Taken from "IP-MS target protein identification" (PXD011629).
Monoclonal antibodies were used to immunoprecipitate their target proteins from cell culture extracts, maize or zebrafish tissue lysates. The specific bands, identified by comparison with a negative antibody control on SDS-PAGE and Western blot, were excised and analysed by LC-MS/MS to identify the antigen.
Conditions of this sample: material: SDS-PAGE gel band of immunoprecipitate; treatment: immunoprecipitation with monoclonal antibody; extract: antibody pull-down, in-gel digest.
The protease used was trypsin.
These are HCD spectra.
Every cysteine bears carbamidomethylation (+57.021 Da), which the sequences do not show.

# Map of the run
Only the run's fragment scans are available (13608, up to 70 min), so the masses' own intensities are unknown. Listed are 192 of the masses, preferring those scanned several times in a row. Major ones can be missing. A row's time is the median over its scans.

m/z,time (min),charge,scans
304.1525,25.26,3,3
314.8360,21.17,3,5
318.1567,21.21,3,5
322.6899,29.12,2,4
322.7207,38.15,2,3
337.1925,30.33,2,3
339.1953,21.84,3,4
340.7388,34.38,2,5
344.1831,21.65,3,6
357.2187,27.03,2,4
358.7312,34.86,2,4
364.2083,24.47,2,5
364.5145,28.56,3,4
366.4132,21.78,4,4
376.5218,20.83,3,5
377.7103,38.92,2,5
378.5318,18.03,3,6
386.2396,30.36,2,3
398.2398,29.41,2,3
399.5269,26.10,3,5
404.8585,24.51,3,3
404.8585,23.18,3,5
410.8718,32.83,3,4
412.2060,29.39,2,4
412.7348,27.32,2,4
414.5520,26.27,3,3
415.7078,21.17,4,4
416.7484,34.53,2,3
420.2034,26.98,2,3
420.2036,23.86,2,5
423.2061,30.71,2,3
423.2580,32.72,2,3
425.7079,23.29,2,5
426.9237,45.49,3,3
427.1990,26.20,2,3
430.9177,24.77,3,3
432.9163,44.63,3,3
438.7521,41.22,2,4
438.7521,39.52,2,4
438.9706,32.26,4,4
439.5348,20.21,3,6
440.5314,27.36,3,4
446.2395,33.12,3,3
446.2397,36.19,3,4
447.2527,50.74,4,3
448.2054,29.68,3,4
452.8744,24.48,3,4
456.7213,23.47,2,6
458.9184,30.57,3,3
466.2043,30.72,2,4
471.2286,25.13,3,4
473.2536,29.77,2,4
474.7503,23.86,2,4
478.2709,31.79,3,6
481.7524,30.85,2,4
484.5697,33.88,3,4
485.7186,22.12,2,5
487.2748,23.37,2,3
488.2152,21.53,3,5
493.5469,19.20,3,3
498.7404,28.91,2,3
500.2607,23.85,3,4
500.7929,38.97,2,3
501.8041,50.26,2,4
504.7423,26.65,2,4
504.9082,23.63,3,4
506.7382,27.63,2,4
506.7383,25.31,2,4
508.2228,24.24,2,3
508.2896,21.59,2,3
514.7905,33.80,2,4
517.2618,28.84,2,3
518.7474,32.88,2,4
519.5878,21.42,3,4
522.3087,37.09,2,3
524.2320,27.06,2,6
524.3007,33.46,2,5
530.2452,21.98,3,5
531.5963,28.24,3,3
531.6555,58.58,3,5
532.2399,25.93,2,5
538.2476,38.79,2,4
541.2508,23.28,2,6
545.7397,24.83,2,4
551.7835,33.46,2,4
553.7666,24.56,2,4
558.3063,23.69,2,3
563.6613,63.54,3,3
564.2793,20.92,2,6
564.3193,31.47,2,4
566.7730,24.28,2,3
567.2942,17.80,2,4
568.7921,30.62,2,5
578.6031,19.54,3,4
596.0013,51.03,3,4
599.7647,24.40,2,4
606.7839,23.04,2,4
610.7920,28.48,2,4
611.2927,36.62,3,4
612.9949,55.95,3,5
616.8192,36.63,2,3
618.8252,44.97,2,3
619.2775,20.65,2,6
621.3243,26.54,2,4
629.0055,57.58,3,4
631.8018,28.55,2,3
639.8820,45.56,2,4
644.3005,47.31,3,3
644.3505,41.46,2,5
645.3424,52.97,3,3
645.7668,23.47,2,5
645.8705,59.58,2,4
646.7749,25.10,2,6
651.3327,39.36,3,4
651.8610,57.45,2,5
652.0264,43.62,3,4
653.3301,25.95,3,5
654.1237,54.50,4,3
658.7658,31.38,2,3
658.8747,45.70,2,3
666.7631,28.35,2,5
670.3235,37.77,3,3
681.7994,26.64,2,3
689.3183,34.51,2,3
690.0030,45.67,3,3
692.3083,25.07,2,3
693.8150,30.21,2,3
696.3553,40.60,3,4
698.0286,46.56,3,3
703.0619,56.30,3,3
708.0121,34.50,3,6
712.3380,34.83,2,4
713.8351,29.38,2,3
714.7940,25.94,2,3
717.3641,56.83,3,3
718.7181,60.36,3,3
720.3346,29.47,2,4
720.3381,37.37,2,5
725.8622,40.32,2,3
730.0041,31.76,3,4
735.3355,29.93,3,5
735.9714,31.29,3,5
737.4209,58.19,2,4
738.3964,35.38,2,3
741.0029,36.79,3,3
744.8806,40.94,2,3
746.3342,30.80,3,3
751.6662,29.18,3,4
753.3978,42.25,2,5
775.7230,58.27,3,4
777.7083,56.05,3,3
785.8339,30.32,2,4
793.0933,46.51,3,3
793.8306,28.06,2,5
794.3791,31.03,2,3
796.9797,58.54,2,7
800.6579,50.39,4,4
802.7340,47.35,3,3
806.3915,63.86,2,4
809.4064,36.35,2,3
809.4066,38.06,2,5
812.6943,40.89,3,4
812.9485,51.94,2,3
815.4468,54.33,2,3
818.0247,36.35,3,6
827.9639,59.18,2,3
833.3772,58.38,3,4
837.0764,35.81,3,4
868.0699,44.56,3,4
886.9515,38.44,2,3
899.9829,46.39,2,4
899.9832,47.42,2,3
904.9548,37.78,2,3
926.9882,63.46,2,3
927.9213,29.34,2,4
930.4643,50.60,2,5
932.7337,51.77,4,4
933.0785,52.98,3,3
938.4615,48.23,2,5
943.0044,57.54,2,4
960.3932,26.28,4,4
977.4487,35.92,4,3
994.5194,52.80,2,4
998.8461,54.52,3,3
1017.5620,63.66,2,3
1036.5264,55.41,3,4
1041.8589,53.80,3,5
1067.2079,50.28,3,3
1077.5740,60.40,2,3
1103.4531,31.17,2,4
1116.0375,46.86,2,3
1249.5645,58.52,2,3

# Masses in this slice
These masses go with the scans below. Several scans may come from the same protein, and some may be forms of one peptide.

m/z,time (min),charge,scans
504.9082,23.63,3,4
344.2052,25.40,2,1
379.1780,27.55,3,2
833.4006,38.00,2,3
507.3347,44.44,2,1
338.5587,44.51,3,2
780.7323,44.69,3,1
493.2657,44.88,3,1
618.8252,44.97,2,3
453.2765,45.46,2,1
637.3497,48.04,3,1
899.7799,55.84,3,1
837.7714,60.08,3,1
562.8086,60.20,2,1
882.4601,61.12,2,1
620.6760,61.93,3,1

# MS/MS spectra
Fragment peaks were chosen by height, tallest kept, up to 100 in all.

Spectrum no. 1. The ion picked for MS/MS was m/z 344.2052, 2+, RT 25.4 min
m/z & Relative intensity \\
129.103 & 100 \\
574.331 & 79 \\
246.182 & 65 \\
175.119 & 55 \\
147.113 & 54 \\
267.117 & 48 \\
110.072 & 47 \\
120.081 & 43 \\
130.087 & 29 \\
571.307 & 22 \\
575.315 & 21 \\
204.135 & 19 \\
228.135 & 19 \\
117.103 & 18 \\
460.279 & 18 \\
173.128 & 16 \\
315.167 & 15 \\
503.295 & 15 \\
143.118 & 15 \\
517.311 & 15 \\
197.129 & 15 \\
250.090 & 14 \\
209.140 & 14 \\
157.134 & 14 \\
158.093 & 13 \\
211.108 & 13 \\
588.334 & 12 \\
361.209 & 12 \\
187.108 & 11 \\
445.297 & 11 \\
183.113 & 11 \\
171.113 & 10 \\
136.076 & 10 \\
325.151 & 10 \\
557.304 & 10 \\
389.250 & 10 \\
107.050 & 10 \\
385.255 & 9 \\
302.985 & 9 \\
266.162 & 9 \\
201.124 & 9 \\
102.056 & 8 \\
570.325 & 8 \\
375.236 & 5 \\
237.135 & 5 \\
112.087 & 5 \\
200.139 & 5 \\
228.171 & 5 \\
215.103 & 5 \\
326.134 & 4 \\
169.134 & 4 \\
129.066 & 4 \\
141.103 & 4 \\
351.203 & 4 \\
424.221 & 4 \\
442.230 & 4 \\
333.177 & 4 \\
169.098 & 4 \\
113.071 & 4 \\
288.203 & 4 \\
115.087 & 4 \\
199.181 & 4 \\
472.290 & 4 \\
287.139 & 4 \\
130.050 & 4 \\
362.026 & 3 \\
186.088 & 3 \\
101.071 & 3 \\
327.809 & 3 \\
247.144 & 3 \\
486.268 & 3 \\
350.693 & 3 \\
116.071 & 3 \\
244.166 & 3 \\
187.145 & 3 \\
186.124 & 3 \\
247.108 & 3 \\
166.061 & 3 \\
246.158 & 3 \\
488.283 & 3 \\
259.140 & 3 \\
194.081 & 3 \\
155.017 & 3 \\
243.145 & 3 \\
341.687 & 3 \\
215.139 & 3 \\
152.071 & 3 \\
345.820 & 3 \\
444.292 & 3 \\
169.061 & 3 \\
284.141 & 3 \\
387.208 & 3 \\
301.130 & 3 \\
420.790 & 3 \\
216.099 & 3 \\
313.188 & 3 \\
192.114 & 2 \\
Best hit: LGGVDVK (confident)
Peaks accounted for: 129.103 -> y_1-18 | 246.182 -> y_2 | 147.113 -> y_1 | 130.087 -> y_1-17 | 228.135 -> b_3 | 460.279 -> y_4 | 143.118 -> a_2 | 361.209 -> y_3 | 171.113 -> b_2 | 200.139 -> a_3 | 228.171 -> y_2-18 | 424.221 -> b_5-18 | 442.230 -> b_5

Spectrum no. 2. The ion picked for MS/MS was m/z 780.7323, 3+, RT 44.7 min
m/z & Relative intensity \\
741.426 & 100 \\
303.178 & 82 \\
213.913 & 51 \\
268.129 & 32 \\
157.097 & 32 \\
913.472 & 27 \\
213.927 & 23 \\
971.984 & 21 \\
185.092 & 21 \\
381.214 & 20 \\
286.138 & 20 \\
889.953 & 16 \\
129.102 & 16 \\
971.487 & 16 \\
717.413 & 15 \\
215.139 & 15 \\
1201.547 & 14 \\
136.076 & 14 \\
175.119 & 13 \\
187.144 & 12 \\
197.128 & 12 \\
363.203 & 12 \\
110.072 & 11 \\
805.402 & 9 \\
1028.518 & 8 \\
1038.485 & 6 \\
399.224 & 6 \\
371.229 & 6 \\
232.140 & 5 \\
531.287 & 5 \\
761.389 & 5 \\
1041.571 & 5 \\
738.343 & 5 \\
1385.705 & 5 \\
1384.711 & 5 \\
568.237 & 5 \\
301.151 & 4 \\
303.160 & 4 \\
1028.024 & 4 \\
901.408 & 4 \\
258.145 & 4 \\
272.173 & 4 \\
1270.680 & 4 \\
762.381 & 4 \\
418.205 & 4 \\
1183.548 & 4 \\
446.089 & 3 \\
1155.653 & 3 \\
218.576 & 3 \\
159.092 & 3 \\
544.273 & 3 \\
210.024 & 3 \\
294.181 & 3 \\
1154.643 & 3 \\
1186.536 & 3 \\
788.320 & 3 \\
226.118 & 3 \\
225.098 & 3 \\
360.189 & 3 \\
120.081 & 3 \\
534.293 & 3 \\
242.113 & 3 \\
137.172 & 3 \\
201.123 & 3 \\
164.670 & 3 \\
Best hit: SPTLYGISHDDLKGDPLLDQR (confident)
Peaks accounted for: 741.426 -> y_6 | 303.178 -> y_2 | 268.129 -> b_3-18 | 157.097 -> a_2 | 913.472 -> y_8 | 971.984 -> y_17^2 iso1 | 185.092 -> b_2 | 381.214 -> b_4-18 | 286.138 -> b_3 | 889.953 -> y_16^2 | 971.487 -> y_17^2 | 215.139 -> internal-TL | 136.076 -> imm. Y | 175.119 -> y_1 | 187.144 -> internal-TL-28 | 197.128 -> internal-TL-18 | 110.072 -> imm. H | 1028.518 -> y_18^2 iso1 | 399.224 -> b_4 | 371.229 -> a_4 | 531.287 -> y_4 | 761.389 -> y_13^2 | 1041.571 -> y_9 | 1385.705 -> y_12 iso1 | 1384.711 -> y_12 | 301.151 -> internal-KGD | 1028.024 -> y_18^2 | 258.145 -> a_3 | 418.205 -> y_3 | 1155.653 -> y_10 iso1 | 544.273 -> b_5-18 | 1154.643 -> y_10 | 1186.536 -> b_11 | 225.098 -> internal-SH | 201.123 -> internal-IS

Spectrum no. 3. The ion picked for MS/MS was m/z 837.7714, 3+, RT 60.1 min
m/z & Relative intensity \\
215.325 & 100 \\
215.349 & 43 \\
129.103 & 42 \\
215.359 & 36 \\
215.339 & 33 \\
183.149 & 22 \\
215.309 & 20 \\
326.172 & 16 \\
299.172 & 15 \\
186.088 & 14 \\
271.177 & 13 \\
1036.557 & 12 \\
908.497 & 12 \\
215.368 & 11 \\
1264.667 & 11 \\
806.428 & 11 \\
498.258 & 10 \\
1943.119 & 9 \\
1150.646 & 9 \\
Best hit: none found

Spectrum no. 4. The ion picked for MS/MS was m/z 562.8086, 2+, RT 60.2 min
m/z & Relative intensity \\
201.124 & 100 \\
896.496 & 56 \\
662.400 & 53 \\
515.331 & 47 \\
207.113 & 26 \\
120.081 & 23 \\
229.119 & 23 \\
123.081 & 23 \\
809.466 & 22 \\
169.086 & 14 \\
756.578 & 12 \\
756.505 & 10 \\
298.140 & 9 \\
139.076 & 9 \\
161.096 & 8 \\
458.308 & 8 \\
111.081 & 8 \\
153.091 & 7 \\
Best hit: DLSFFGGLLR (confident)
Peaks accounted for: 201.124 -> a_2 | 896.496 -> y_8 | 662.400 -> y_6 | 515.331 -> y_5 | 120.081 -> imm. F | 229.119 -> b_2 | 809.466 -> y_7 | 298.140 -> b_3-18 | 458.308 -> y_4

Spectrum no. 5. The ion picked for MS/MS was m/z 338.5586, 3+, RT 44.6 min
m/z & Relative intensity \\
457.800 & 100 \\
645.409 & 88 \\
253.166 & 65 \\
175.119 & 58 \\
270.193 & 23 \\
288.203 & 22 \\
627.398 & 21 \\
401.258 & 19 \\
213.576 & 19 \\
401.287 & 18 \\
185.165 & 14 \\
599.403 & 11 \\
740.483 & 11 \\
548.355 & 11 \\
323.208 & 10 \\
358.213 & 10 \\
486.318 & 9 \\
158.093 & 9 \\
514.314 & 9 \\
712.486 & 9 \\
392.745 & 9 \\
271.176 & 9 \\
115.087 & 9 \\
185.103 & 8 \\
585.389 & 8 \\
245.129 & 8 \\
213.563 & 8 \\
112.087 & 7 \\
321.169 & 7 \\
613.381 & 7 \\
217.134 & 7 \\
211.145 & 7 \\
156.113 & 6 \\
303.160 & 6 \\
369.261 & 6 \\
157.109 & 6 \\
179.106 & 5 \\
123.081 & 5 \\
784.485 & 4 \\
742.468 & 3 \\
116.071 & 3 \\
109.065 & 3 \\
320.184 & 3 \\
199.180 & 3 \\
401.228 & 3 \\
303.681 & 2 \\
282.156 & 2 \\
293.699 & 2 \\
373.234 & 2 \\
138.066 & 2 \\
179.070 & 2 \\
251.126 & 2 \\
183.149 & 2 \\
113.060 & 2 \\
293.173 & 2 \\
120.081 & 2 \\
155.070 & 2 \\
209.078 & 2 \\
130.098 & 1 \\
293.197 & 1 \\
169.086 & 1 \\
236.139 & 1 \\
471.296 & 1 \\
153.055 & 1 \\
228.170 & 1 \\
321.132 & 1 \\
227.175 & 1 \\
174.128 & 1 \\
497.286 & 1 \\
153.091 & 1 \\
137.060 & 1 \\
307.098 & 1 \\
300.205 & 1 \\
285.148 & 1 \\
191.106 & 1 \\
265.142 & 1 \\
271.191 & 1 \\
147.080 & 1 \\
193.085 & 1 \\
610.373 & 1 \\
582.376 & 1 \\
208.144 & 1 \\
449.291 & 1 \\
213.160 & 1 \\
Best hit: VLRPFLLR (confident)
Peaks accounted for: 457.800 -> y_7^2 | 645.409 -> y_5 | 175.119 -> y_1 | 270.193 -> y_2-18 | 288.203 -> y_2 | 401.258 -> y_6^2 | 401.287 -> y_3 | 185.165 -> a_2 | 548.355 -> y_4 | 323.208 -> y_5^2 | 358.213 -> internal-PFL | 158.093 -> y_1-17 | 514.314 -> internal-LRPF | 392.745 -> y_6-17^2 | 271.176 -> y_2-17 | 585.389 -> a_5 | 245.129 -> internal-PF | 112.087 -> imm. R-17 | 613.381 -> b_5 | 217.134 -> internal-PF-28 | 369.261 -> b_3 | 157.109 -> y_1-18 | 784.485 -> y_6-17 | 199.180 -> internal-LL-28 | 401.228 -> internal-RPF | 120.081 -> imm. F | 471.296 -> internal-PFLL | 227.175 -> internal-LL | 449.291 -> b_4-17 | 213.160 -> b_2

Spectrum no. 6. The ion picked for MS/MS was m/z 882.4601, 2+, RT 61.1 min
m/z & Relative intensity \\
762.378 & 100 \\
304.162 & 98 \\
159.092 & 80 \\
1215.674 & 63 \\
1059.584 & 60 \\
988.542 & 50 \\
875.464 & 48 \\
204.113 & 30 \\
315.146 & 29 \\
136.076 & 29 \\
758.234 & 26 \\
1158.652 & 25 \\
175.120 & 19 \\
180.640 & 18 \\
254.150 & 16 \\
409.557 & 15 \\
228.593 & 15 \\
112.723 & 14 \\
Best hit: YAWQGVALLPFVDER (confident)
Peaks accounted for: 762.378 -> y_6 | 304.162 -> y_2 | 159.092 -> imm. W | 1215.674 -> y_11 | 1059.584 -> y_9 | 988.542 -> y_8 | 875.464 -> y_7 | 315.146 -> internal-WQ | 136.076 -> imm. Y | 1158.652 -> y_10 | 175.120 -> y_1

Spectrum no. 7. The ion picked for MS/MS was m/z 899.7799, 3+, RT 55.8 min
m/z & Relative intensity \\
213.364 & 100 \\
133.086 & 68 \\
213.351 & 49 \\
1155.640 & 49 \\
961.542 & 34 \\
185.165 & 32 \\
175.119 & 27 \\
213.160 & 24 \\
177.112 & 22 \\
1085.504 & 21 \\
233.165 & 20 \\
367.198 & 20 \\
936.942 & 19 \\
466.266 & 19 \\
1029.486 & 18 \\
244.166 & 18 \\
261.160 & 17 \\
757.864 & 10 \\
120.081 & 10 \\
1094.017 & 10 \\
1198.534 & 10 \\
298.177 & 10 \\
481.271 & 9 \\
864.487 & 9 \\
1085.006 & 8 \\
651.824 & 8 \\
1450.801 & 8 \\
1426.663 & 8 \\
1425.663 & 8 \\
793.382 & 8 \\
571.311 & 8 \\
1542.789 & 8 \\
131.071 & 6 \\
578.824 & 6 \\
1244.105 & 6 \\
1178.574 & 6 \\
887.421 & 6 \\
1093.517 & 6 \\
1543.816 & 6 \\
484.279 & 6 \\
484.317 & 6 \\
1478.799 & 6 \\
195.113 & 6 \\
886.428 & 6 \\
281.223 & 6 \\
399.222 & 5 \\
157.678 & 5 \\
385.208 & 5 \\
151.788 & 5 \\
Best hit: LVEGLQGQTWAPDWVEELREADR (confident)
Peaks accounted for: 185.165 -> a_2 | 175.119 -> y_1 | 213.160 -> b_2 | 1085.504 -> y_18-17^2 iso1 | 936.942 -> y_15^2 | 1029.486 -> y_17^2 | 757.864 -> y_12^2 | 1094.017 -> y_18^2 iso1 | 1085.006 -> y_18-17^2 | 651.824 -> y_10^2 | 793.382 -> y_13^2 | 1178.574 -> y_20^2 | 1093.517 -> y_18^2 | 886.428 -> y_14^2 | 399.222 -> b_4

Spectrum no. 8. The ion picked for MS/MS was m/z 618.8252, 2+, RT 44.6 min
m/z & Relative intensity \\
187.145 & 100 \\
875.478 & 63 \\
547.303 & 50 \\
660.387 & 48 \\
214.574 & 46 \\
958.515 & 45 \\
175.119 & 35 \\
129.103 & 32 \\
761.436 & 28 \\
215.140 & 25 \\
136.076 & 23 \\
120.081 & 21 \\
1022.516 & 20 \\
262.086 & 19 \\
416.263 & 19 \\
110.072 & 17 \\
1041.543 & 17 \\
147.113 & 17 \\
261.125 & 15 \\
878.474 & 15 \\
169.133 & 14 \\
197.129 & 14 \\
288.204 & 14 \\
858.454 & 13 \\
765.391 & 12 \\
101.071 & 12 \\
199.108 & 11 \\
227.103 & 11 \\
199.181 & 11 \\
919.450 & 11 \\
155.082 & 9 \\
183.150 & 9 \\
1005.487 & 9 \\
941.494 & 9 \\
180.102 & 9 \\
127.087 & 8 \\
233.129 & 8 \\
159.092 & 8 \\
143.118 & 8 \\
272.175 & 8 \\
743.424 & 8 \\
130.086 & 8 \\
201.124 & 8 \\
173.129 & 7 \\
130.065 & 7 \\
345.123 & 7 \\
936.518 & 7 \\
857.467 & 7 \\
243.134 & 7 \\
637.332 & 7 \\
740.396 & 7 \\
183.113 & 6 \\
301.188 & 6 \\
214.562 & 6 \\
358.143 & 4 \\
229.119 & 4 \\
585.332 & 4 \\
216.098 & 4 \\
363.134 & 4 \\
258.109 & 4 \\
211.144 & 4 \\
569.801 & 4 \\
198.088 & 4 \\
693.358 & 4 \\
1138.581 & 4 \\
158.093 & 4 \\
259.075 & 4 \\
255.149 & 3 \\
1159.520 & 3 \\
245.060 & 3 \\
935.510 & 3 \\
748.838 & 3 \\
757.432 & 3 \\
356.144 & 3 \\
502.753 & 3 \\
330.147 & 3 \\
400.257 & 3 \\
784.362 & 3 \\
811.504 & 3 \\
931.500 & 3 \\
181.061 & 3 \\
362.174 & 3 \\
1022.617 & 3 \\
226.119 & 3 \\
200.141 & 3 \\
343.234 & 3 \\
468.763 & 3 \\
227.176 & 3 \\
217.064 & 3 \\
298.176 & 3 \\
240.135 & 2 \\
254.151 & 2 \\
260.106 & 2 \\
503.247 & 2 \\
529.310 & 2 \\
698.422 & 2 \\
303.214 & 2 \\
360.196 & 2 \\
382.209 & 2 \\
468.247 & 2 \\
Best hit: TLM(+15.99)NTIMQLR (confident)
Peaks accounted for: 187.145 -> a_2 | 875.478 -> y_7 | 547.303 -> y_4 | 660.387 -> y_5 | 958.515 -> y_8-64 | 175.119 -> y_1 | 761.436 -> y_6 | 215.140 -> b_2 | 1022.516 -> y_8 | 262.086 -> internal-M(+15.99)N | 416.263 -> y_3 | 197.129 -> b_2-18 | 288.204 -> y_2 | 858.454 -> y_7-17 | 101.071 -> imm. Q | 1005.487 -> y_8-17 | 743.424 -> y_6-18 | 345.123 -> internal-M(+15.99)NT-18 | 857.467 -> y_7-18 | 216.098 -> internal-NT | 363.134 -> internal-M(+15.99)NT | 198.088 -> internal-NT-18 | 158.093 -> y_1-17 | 502.753 -> y_8-18^2 | 362.174 -> b_3 | 298.176 -> b_3-64 | 260.106 -> internal-MQ | 503.247 -> y_8-17^2

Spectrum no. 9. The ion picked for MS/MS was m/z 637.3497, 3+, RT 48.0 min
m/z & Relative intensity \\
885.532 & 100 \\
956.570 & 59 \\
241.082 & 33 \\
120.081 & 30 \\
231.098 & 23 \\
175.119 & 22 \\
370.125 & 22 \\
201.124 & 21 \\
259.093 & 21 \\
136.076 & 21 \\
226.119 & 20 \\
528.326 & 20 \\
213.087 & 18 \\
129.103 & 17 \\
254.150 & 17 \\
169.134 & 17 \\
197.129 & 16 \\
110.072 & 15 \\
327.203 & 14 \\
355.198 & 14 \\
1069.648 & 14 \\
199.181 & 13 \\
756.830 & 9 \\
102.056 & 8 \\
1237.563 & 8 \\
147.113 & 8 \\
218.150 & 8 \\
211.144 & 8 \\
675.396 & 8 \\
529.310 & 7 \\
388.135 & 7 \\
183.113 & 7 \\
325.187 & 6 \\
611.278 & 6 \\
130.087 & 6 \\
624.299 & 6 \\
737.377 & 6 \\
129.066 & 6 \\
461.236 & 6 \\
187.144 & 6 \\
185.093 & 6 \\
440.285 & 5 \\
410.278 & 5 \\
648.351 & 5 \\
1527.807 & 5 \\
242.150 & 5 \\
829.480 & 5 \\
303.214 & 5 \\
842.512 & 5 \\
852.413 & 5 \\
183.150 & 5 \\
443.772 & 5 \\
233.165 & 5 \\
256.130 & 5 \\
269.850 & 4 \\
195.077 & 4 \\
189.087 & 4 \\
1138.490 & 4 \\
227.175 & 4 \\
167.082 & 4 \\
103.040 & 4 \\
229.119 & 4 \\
Best hit: EEEVTGPVIAPLFPQKR (confident)
Peaks accounted for: 885.532 -> y_7 | 956.570 -> y_8 | 241.082 -> b_2-18 | 120.081 -> imm. F | 231.098 -> a_2 | 175.119 -> y_1 | 370.125 -> b_3-18 | 201.124 -> internal-VT | 259.093 -> b_2 | 226.119 -> internal-PQ | 528.326 -> y_4 | 254.150 -> internal-GPV | 169.134 -> internal-PV-28 | 197.129 -> internal-PV | 355.198 -> internal-VTGP | 1069.648 -> y_9 | 102.056 -> a_1 | 211.144 -> internal-PL | 675.396 -> y_5 | 388.135 -> b_3 | 183.113 -> internal-VT-18 | 303.214 -> y_2 | 183.150 -> internal-PL-28 | 256.130 -> internal-TGP | 229.119 -> internal-EV

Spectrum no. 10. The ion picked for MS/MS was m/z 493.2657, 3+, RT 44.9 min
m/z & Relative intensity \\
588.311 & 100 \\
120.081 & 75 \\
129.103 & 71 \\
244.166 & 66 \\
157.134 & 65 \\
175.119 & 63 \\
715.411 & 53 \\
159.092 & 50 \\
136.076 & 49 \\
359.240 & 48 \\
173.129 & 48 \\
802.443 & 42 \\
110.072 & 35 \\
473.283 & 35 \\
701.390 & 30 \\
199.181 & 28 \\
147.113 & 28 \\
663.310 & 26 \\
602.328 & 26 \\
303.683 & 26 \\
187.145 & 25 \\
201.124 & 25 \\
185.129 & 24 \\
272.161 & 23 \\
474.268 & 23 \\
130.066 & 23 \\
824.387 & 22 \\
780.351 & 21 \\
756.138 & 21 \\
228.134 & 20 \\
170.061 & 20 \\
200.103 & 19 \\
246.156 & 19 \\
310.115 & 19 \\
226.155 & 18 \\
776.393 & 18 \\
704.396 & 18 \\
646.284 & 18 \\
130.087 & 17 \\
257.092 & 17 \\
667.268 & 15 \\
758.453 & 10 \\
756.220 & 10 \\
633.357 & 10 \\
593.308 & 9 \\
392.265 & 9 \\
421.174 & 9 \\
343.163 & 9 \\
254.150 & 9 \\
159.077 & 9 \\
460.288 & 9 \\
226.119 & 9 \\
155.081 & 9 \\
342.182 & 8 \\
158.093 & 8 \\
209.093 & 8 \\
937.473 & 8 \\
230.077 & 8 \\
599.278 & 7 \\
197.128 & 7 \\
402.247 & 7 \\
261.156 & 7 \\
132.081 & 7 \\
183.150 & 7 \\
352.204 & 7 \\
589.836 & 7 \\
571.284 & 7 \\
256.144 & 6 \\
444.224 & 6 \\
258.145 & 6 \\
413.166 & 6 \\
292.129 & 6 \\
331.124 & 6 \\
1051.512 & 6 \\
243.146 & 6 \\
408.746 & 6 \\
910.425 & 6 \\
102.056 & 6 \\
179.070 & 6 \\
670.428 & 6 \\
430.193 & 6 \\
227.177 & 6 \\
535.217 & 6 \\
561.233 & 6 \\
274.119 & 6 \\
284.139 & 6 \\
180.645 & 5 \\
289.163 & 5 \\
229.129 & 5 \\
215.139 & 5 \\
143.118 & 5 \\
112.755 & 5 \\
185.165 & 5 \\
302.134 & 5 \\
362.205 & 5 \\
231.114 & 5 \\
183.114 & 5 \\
Best hit: NKYQELINDIAR as its M+1 isotope (fairly confident)
Peaks accounted for: 588.311 -> y_5 | 175.119 -> y_1 | 136.076 -> imm. Y | 359.240 -> y_3 | 701.390 -> y_6 | 663.310 -> b_5 | 474.268 -> y_4 | 246.156 -> y_2 | 776.393 -> b_6 | 646.284 -> b_5-17 | 421.174 -> internal-YQE | 343.163 -> internal-IND | 226.119 -> b_2-17 | 158.093 -> y_1-17 | 571.284 -> y_5-17 | 243.146 -> b_2 | 102.056 -> imm. E | 229.129 -> y_2-17

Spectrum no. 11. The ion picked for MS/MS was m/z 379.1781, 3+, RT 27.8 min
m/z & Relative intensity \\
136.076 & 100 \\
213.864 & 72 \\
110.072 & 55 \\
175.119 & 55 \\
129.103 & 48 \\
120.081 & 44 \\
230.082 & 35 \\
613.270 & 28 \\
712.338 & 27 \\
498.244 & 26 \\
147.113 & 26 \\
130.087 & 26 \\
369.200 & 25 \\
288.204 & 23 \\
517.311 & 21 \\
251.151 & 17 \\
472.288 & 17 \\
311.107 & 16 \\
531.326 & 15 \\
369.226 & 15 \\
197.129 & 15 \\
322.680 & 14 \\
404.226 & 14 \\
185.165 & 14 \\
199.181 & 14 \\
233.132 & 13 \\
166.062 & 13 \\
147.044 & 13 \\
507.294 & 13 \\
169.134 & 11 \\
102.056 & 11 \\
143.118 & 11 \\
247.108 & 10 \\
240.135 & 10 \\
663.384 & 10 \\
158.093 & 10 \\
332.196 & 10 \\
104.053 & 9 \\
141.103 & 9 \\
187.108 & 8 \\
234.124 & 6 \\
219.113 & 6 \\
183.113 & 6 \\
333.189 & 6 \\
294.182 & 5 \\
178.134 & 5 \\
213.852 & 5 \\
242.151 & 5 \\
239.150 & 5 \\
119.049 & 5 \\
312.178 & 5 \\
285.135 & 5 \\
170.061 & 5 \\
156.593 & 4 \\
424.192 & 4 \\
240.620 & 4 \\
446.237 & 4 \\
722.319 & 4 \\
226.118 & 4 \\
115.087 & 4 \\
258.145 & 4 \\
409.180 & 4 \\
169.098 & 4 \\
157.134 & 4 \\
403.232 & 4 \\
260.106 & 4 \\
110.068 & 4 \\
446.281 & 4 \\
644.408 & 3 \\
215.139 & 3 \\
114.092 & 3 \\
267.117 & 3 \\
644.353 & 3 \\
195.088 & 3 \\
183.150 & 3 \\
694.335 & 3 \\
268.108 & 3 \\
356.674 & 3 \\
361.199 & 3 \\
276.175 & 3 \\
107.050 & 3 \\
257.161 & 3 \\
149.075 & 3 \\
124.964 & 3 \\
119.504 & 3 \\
Best hit: YM(+15.99)IVDEGHR (confident)
Peaks accounted for: 136.076 -> imm. Y | 110.072 -> imm. H | 175.119 -> y_1 | 613.270 -> y_5 | 712.338 -> y_6 | 498.244 -> y_4 | 369.200 -> y_3 | 311.107 -> b_2 | 102.056 -> imm. E | 247.108 -> b_2-64 | 158.093 -> y_1-17 | 104.053 -> imm. M | 312.178 -> y_2 | 156.593 -> y_2^2 | 424.192 -> b_3 | 240.620 -> y_4-18^2 | 694.335 -> y_6-18 | 356.674 -> y_6^2

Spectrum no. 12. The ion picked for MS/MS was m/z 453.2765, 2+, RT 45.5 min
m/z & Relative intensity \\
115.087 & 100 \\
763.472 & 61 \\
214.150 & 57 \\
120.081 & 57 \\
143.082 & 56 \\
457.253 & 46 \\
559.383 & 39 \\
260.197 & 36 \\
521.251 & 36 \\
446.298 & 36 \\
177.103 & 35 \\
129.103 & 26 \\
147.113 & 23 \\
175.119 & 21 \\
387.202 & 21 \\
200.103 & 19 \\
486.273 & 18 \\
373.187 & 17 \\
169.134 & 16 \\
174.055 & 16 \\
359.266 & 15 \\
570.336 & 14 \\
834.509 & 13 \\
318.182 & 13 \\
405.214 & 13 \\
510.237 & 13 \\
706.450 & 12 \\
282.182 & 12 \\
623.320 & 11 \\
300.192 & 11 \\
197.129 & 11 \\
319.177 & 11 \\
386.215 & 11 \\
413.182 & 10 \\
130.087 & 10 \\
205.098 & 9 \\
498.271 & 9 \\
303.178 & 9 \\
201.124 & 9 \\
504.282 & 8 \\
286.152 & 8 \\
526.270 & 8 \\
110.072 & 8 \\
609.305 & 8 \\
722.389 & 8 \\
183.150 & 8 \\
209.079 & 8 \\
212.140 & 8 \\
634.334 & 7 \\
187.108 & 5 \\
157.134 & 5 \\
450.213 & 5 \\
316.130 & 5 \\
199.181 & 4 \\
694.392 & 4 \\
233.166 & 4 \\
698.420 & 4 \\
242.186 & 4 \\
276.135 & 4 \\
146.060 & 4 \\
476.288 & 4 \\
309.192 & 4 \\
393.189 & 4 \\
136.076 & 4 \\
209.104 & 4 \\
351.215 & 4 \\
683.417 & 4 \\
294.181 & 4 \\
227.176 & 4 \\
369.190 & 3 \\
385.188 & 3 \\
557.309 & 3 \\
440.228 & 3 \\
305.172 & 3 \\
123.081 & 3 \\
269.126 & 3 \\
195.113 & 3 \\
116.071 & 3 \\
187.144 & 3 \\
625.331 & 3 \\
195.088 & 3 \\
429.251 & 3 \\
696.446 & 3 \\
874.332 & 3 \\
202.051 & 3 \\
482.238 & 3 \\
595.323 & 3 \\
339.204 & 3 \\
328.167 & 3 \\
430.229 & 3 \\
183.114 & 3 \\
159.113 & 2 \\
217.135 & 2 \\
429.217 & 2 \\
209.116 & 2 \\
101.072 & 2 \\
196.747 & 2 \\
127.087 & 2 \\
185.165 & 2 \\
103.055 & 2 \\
Best hit: AAGFISVLK (confident)
Peaks accounted for: 115.087 -> a_2 | 763.472 -> y_7 | 120.081 -> imm. F | 143.082 -> b_2 | 559.383 -> y_5 | 260.197 -> y_2 | 446.298 -> y_4 | 129.103 -> y_1-18 | 147.113 -> y_1 | 200.103 -> b_3 | 359.266 -> y_3 | 834.509 -> y_8 | 318.182 -> internal-GFI | 405.214 -> internal-GFIS | 706.450 -> y_6 | 282.182 -> internal-ISV-18 | 300.192 -> internal-ISV | 130.087 -> y_1-17 | 242.186 -> y_2-18 | 276.135 -> internal-AGF

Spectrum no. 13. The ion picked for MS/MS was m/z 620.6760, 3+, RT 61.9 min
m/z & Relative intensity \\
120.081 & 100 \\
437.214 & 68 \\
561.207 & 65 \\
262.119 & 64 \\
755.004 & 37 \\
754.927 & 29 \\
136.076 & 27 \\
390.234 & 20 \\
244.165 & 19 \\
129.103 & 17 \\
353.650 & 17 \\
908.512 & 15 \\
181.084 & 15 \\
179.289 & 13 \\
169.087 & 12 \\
Best hit: FNVLLTTYEYIIKDK (doubtful); or FNVLITTYEYIIKDK (doubtful)
The I/L forms fit the peaks equally well.
Peaks accounted for under the best match: 120.081 -> imm. F | 262.119 -> b_2 | 136.076 -> imm. Y | 390.234 -> y_3 | 129.103 -> y_1-18 | 908.512 -> y_7

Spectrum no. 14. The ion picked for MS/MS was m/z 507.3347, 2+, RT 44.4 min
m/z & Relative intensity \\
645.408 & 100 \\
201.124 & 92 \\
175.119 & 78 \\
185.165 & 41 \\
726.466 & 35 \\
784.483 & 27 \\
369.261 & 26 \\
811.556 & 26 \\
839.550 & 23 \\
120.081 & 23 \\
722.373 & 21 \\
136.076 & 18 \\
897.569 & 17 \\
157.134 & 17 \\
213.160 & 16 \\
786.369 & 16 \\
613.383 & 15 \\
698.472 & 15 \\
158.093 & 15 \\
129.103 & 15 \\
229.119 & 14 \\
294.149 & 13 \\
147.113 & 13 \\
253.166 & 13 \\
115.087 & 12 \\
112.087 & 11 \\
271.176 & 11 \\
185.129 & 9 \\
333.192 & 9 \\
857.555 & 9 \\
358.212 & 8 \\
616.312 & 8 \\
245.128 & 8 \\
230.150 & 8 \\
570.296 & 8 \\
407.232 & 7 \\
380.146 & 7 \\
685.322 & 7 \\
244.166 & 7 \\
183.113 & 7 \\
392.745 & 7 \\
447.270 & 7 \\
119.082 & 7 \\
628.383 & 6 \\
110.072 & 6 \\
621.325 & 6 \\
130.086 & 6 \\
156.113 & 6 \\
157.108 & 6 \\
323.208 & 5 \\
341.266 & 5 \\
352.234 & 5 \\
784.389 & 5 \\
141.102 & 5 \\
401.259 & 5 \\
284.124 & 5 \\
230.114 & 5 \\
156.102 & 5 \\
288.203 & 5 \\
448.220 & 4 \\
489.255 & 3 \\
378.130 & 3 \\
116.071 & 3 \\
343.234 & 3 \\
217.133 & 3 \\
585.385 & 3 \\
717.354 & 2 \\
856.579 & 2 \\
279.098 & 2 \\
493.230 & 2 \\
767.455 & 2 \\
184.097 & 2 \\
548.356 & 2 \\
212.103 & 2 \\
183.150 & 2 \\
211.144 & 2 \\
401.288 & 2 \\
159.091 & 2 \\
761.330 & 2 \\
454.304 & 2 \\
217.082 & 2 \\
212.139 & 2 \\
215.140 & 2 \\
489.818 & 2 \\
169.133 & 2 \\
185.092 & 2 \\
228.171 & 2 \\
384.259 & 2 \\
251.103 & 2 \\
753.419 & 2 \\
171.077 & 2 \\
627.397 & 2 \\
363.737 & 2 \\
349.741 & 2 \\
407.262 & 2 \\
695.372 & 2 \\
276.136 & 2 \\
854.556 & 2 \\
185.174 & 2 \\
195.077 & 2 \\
The same neutral mass as scan 5, in a different charge state and at about the same time. The peaks in common include that scan's b_5, y_1, y_2, y_3, y_4, y_5, y_5^2 and y_6^2.
Best hit: VLRPFLLR (confident)
Peaks accounted for: 645.408 -> y_5 | 175.119 -> y_1 | 185.165 -> a_2 | 726.466 -> b_6 | 784.483 -> y_6-17 | 369.261 -> b_3 | 811.556 -> a_7 | 839.550 -> b_7 | 120.081 -> imm. F | 897.569 -> y_7-17 | 213.160 -> b_2 | 613.383 -> b_5 | 698.472 -> a_6 | 158.093 -> y_1-17 | 112.087 -> imm. R-17 | 271.176 -> y_2-17 | 358.212 -> internal-PFL | 245.128 -> internal-PF | 392.745 -> y_6-17^2 | 628.383 -> y_5-17 | 157.108 -> y_1-18 | 323.208 -> y_5^2 | 341.266 -> a_3 | 352.234 -> b_3-17 | 401.259 -> y_6^2 | 288.203 -> y_2 | 217.133 -> internal-PF-28 | 585.385 -> a_5 | 548.356 -> y_4 | 401.288 -> y_3 | 384.259 -> y_3-17 | 363.737 -> b_6^2

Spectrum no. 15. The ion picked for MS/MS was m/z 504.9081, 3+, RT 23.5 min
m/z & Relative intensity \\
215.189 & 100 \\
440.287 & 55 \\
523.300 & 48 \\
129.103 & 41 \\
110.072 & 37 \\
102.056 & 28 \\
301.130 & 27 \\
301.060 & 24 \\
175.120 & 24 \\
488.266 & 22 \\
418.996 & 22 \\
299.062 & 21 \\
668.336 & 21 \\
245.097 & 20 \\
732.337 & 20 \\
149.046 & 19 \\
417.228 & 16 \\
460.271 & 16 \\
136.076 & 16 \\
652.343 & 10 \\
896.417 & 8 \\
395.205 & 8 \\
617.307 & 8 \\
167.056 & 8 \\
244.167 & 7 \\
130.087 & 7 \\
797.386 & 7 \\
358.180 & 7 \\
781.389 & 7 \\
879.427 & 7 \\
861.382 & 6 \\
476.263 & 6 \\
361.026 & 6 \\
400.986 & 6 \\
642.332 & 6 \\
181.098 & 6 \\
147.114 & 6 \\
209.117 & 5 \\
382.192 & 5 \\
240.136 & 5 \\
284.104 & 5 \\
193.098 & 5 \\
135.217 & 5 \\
Best hit: RLM(+15.99)AEDEEGYRK (confident)
Peaks accounted for: 523.300 -> y_4 | 129.103 -> y_1-18 | 102.056 -> imm. E | 488.266 -> b_4 | 668.336 -> b_6-64 | 732.337 -> b_6 | 417.228 -> b_3 | 460.271 -> a_4 | 136.076 -> imm. Y | 652.343 -> y_5 | 896.417 -> y_7 | 617.307 -> b_5 | 130.087 -> y_1-17 | 797.386 -> b_7-64 | 781.389 -> y_6 | 861.382 -> b_7 | 147.114 -> y_1 | 209.117 -> b_3^2 | 382.192 -> y_6-18^2

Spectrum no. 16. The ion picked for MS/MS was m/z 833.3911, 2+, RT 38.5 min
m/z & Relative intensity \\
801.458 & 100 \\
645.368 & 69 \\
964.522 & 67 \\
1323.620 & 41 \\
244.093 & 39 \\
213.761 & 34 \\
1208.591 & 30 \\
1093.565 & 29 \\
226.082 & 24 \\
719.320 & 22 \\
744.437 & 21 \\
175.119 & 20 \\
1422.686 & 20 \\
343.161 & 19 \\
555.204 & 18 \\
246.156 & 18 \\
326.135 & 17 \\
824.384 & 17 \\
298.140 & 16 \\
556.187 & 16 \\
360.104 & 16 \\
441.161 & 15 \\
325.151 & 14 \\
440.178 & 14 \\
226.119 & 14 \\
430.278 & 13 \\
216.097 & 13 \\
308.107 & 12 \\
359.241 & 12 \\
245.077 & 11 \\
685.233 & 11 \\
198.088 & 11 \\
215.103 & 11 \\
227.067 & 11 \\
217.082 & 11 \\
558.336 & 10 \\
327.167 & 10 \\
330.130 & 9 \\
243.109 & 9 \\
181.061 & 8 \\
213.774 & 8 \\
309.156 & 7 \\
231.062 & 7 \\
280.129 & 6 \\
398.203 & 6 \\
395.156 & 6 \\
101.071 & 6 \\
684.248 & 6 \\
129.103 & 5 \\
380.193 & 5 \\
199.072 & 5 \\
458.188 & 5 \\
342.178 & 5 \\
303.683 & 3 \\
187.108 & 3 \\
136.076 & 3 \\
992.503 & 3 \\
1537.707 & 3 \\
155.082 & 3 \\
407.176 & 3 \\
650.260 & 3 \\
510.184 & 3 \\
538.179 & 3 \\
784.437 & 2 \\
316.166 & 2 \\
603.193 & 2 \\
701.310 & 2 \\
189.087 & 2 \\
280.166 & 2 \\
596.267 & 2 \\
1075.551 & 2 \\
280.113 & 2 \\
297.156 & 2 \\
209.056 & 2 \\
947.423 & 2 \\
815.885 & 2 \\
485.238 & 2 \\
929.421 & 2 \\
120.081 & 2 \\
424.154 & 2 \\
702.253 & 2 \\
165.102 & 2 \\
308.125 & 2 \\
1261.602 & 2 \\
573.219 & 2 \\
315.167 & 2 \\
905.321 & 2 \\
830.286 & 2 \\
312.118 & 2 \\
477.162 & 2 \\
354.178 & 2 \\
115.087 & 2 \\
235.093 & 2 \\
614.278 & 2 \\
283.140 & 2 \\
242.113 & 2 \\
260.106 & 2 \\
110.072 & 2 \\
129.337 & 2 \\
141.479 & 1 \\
Best hit: QDVDDEYGVSQALAR (confident)
Peaks accounted for: 801.458 -> y_8 | 645.368 -> y_6 | 964.522 -> y_9 | 1323.620 -> y_12 | 244.093 -> b_2 | 1208.591 -> y_11 | 1093.565 -> y_10 | 226.082 -> b_2-18 | 744.437 -> y_7 | 175.119 -> y_1 | 1422.686 -> y_13 | 343.161 -> b_3 | 555.204 -> b_5-18 | 246.156 -> y_2 | 326.135 -> b_3-17 | 824.384 -> prec-18^2 | 556.187 -> b_5-17 | 360.104 -> internal-DDE | 441.161 -> b_4-17 | 325.151 -> b_3-18 | 440.178 -> b_4-18 | 430.278 -> y_4 | 216.097 -> a_2 | 359.241 -> y_3 | 245.077 -> internal-DE | 685.233 -> b_6-17 | 215.103 -> internal-DV | 227.067 -> b_2-17 | 217.082 -> internal-DE-28 | 558.336 -> y_5 | 330.130 -> internal-DVD | 231.062 -> internal-DD | 101.071 -> a_1 | 684.248 -> b_6-18 | 458.188 -> b_4 | 187.108 -> internal-VS | 136.076 -> imm. Y | 1537.707 -> y_14 | 784.437 -> y_8-17 | 1075.551 -> y_10-18 | 702.253 -> b_6 | 573.219 -> b_5 | 315.167 -> a_3 | 905.321 -> b_8-17

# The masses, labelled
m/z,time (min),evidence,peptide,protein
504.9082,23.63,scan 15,RLM(+15.99)AEDEEGYRK,SMARCA4 (or a close relative)
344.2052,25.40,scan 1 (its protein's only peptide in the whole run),LGGVDVK,PDIA2 (rests on one peptide)
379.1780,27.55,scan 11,YM(+15.99)IVDEGHR,SMARCA4 (or a close relative)
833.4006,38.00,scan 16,QDVDDEYGVSQALAR,SMARCA4
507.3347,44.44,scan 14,VLRPFLLR,SMARCA4 (or a close relative)
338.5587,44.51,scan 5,VLRPFLLR,SMARCA4 (or a close relative)
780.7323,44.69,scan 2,SPTLYGISHDDLKGDPLLDQR,SNRNP200
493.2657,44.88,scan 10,NKYQELINDIAR as its M+1 isotope,-
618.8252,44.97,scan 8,TLM(+15.99)NTIMQLR,SMARCA4 (or a close relative)
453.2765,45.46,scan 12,AAGFISVLK,SLC2A5
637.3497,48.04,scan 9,EEEVTGPVIAPLFPQKR,SNRNP200
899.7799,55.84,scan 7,LVEGLQGQTWAPDWVEELREADR,ILVBL
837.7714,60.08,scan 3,unlabelled,-
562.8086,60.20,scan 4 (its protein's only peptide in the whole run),DLSFFGGLLR,P3H1 (rests on one peptide)
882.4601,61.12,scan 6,YAWQGVALLPFVDER,XRN2
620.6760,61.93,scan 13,FNVLLTTYEYIIKDK (only a guess),"SMARCA4 (or a close relative), if the peptide is right"

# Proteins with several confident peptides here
- Scans 2 and 9: 2 peptides of U5 small nuclear ribonucleoprotein 200 kDa helicase (SNRNP200, O75643, Homo sapiens). These scans cover residues 932-952 and 2044-2060 of its 2136 residues.
- Scans 5, 8, 11, 14, 15 and 16: 5 peptides of SWI/SNF-related matrix-associated actin-dependent regulator of chromatin subfamily A member 4 (SMARCA4, P51532, Homo sapiens). These scans cover residues 529-540, 712-726, 877-885, 971-978 and 1034-1043 of its 1647 residues. 4 of the peptides could also come from a close relative. Scan 13 may belong here too.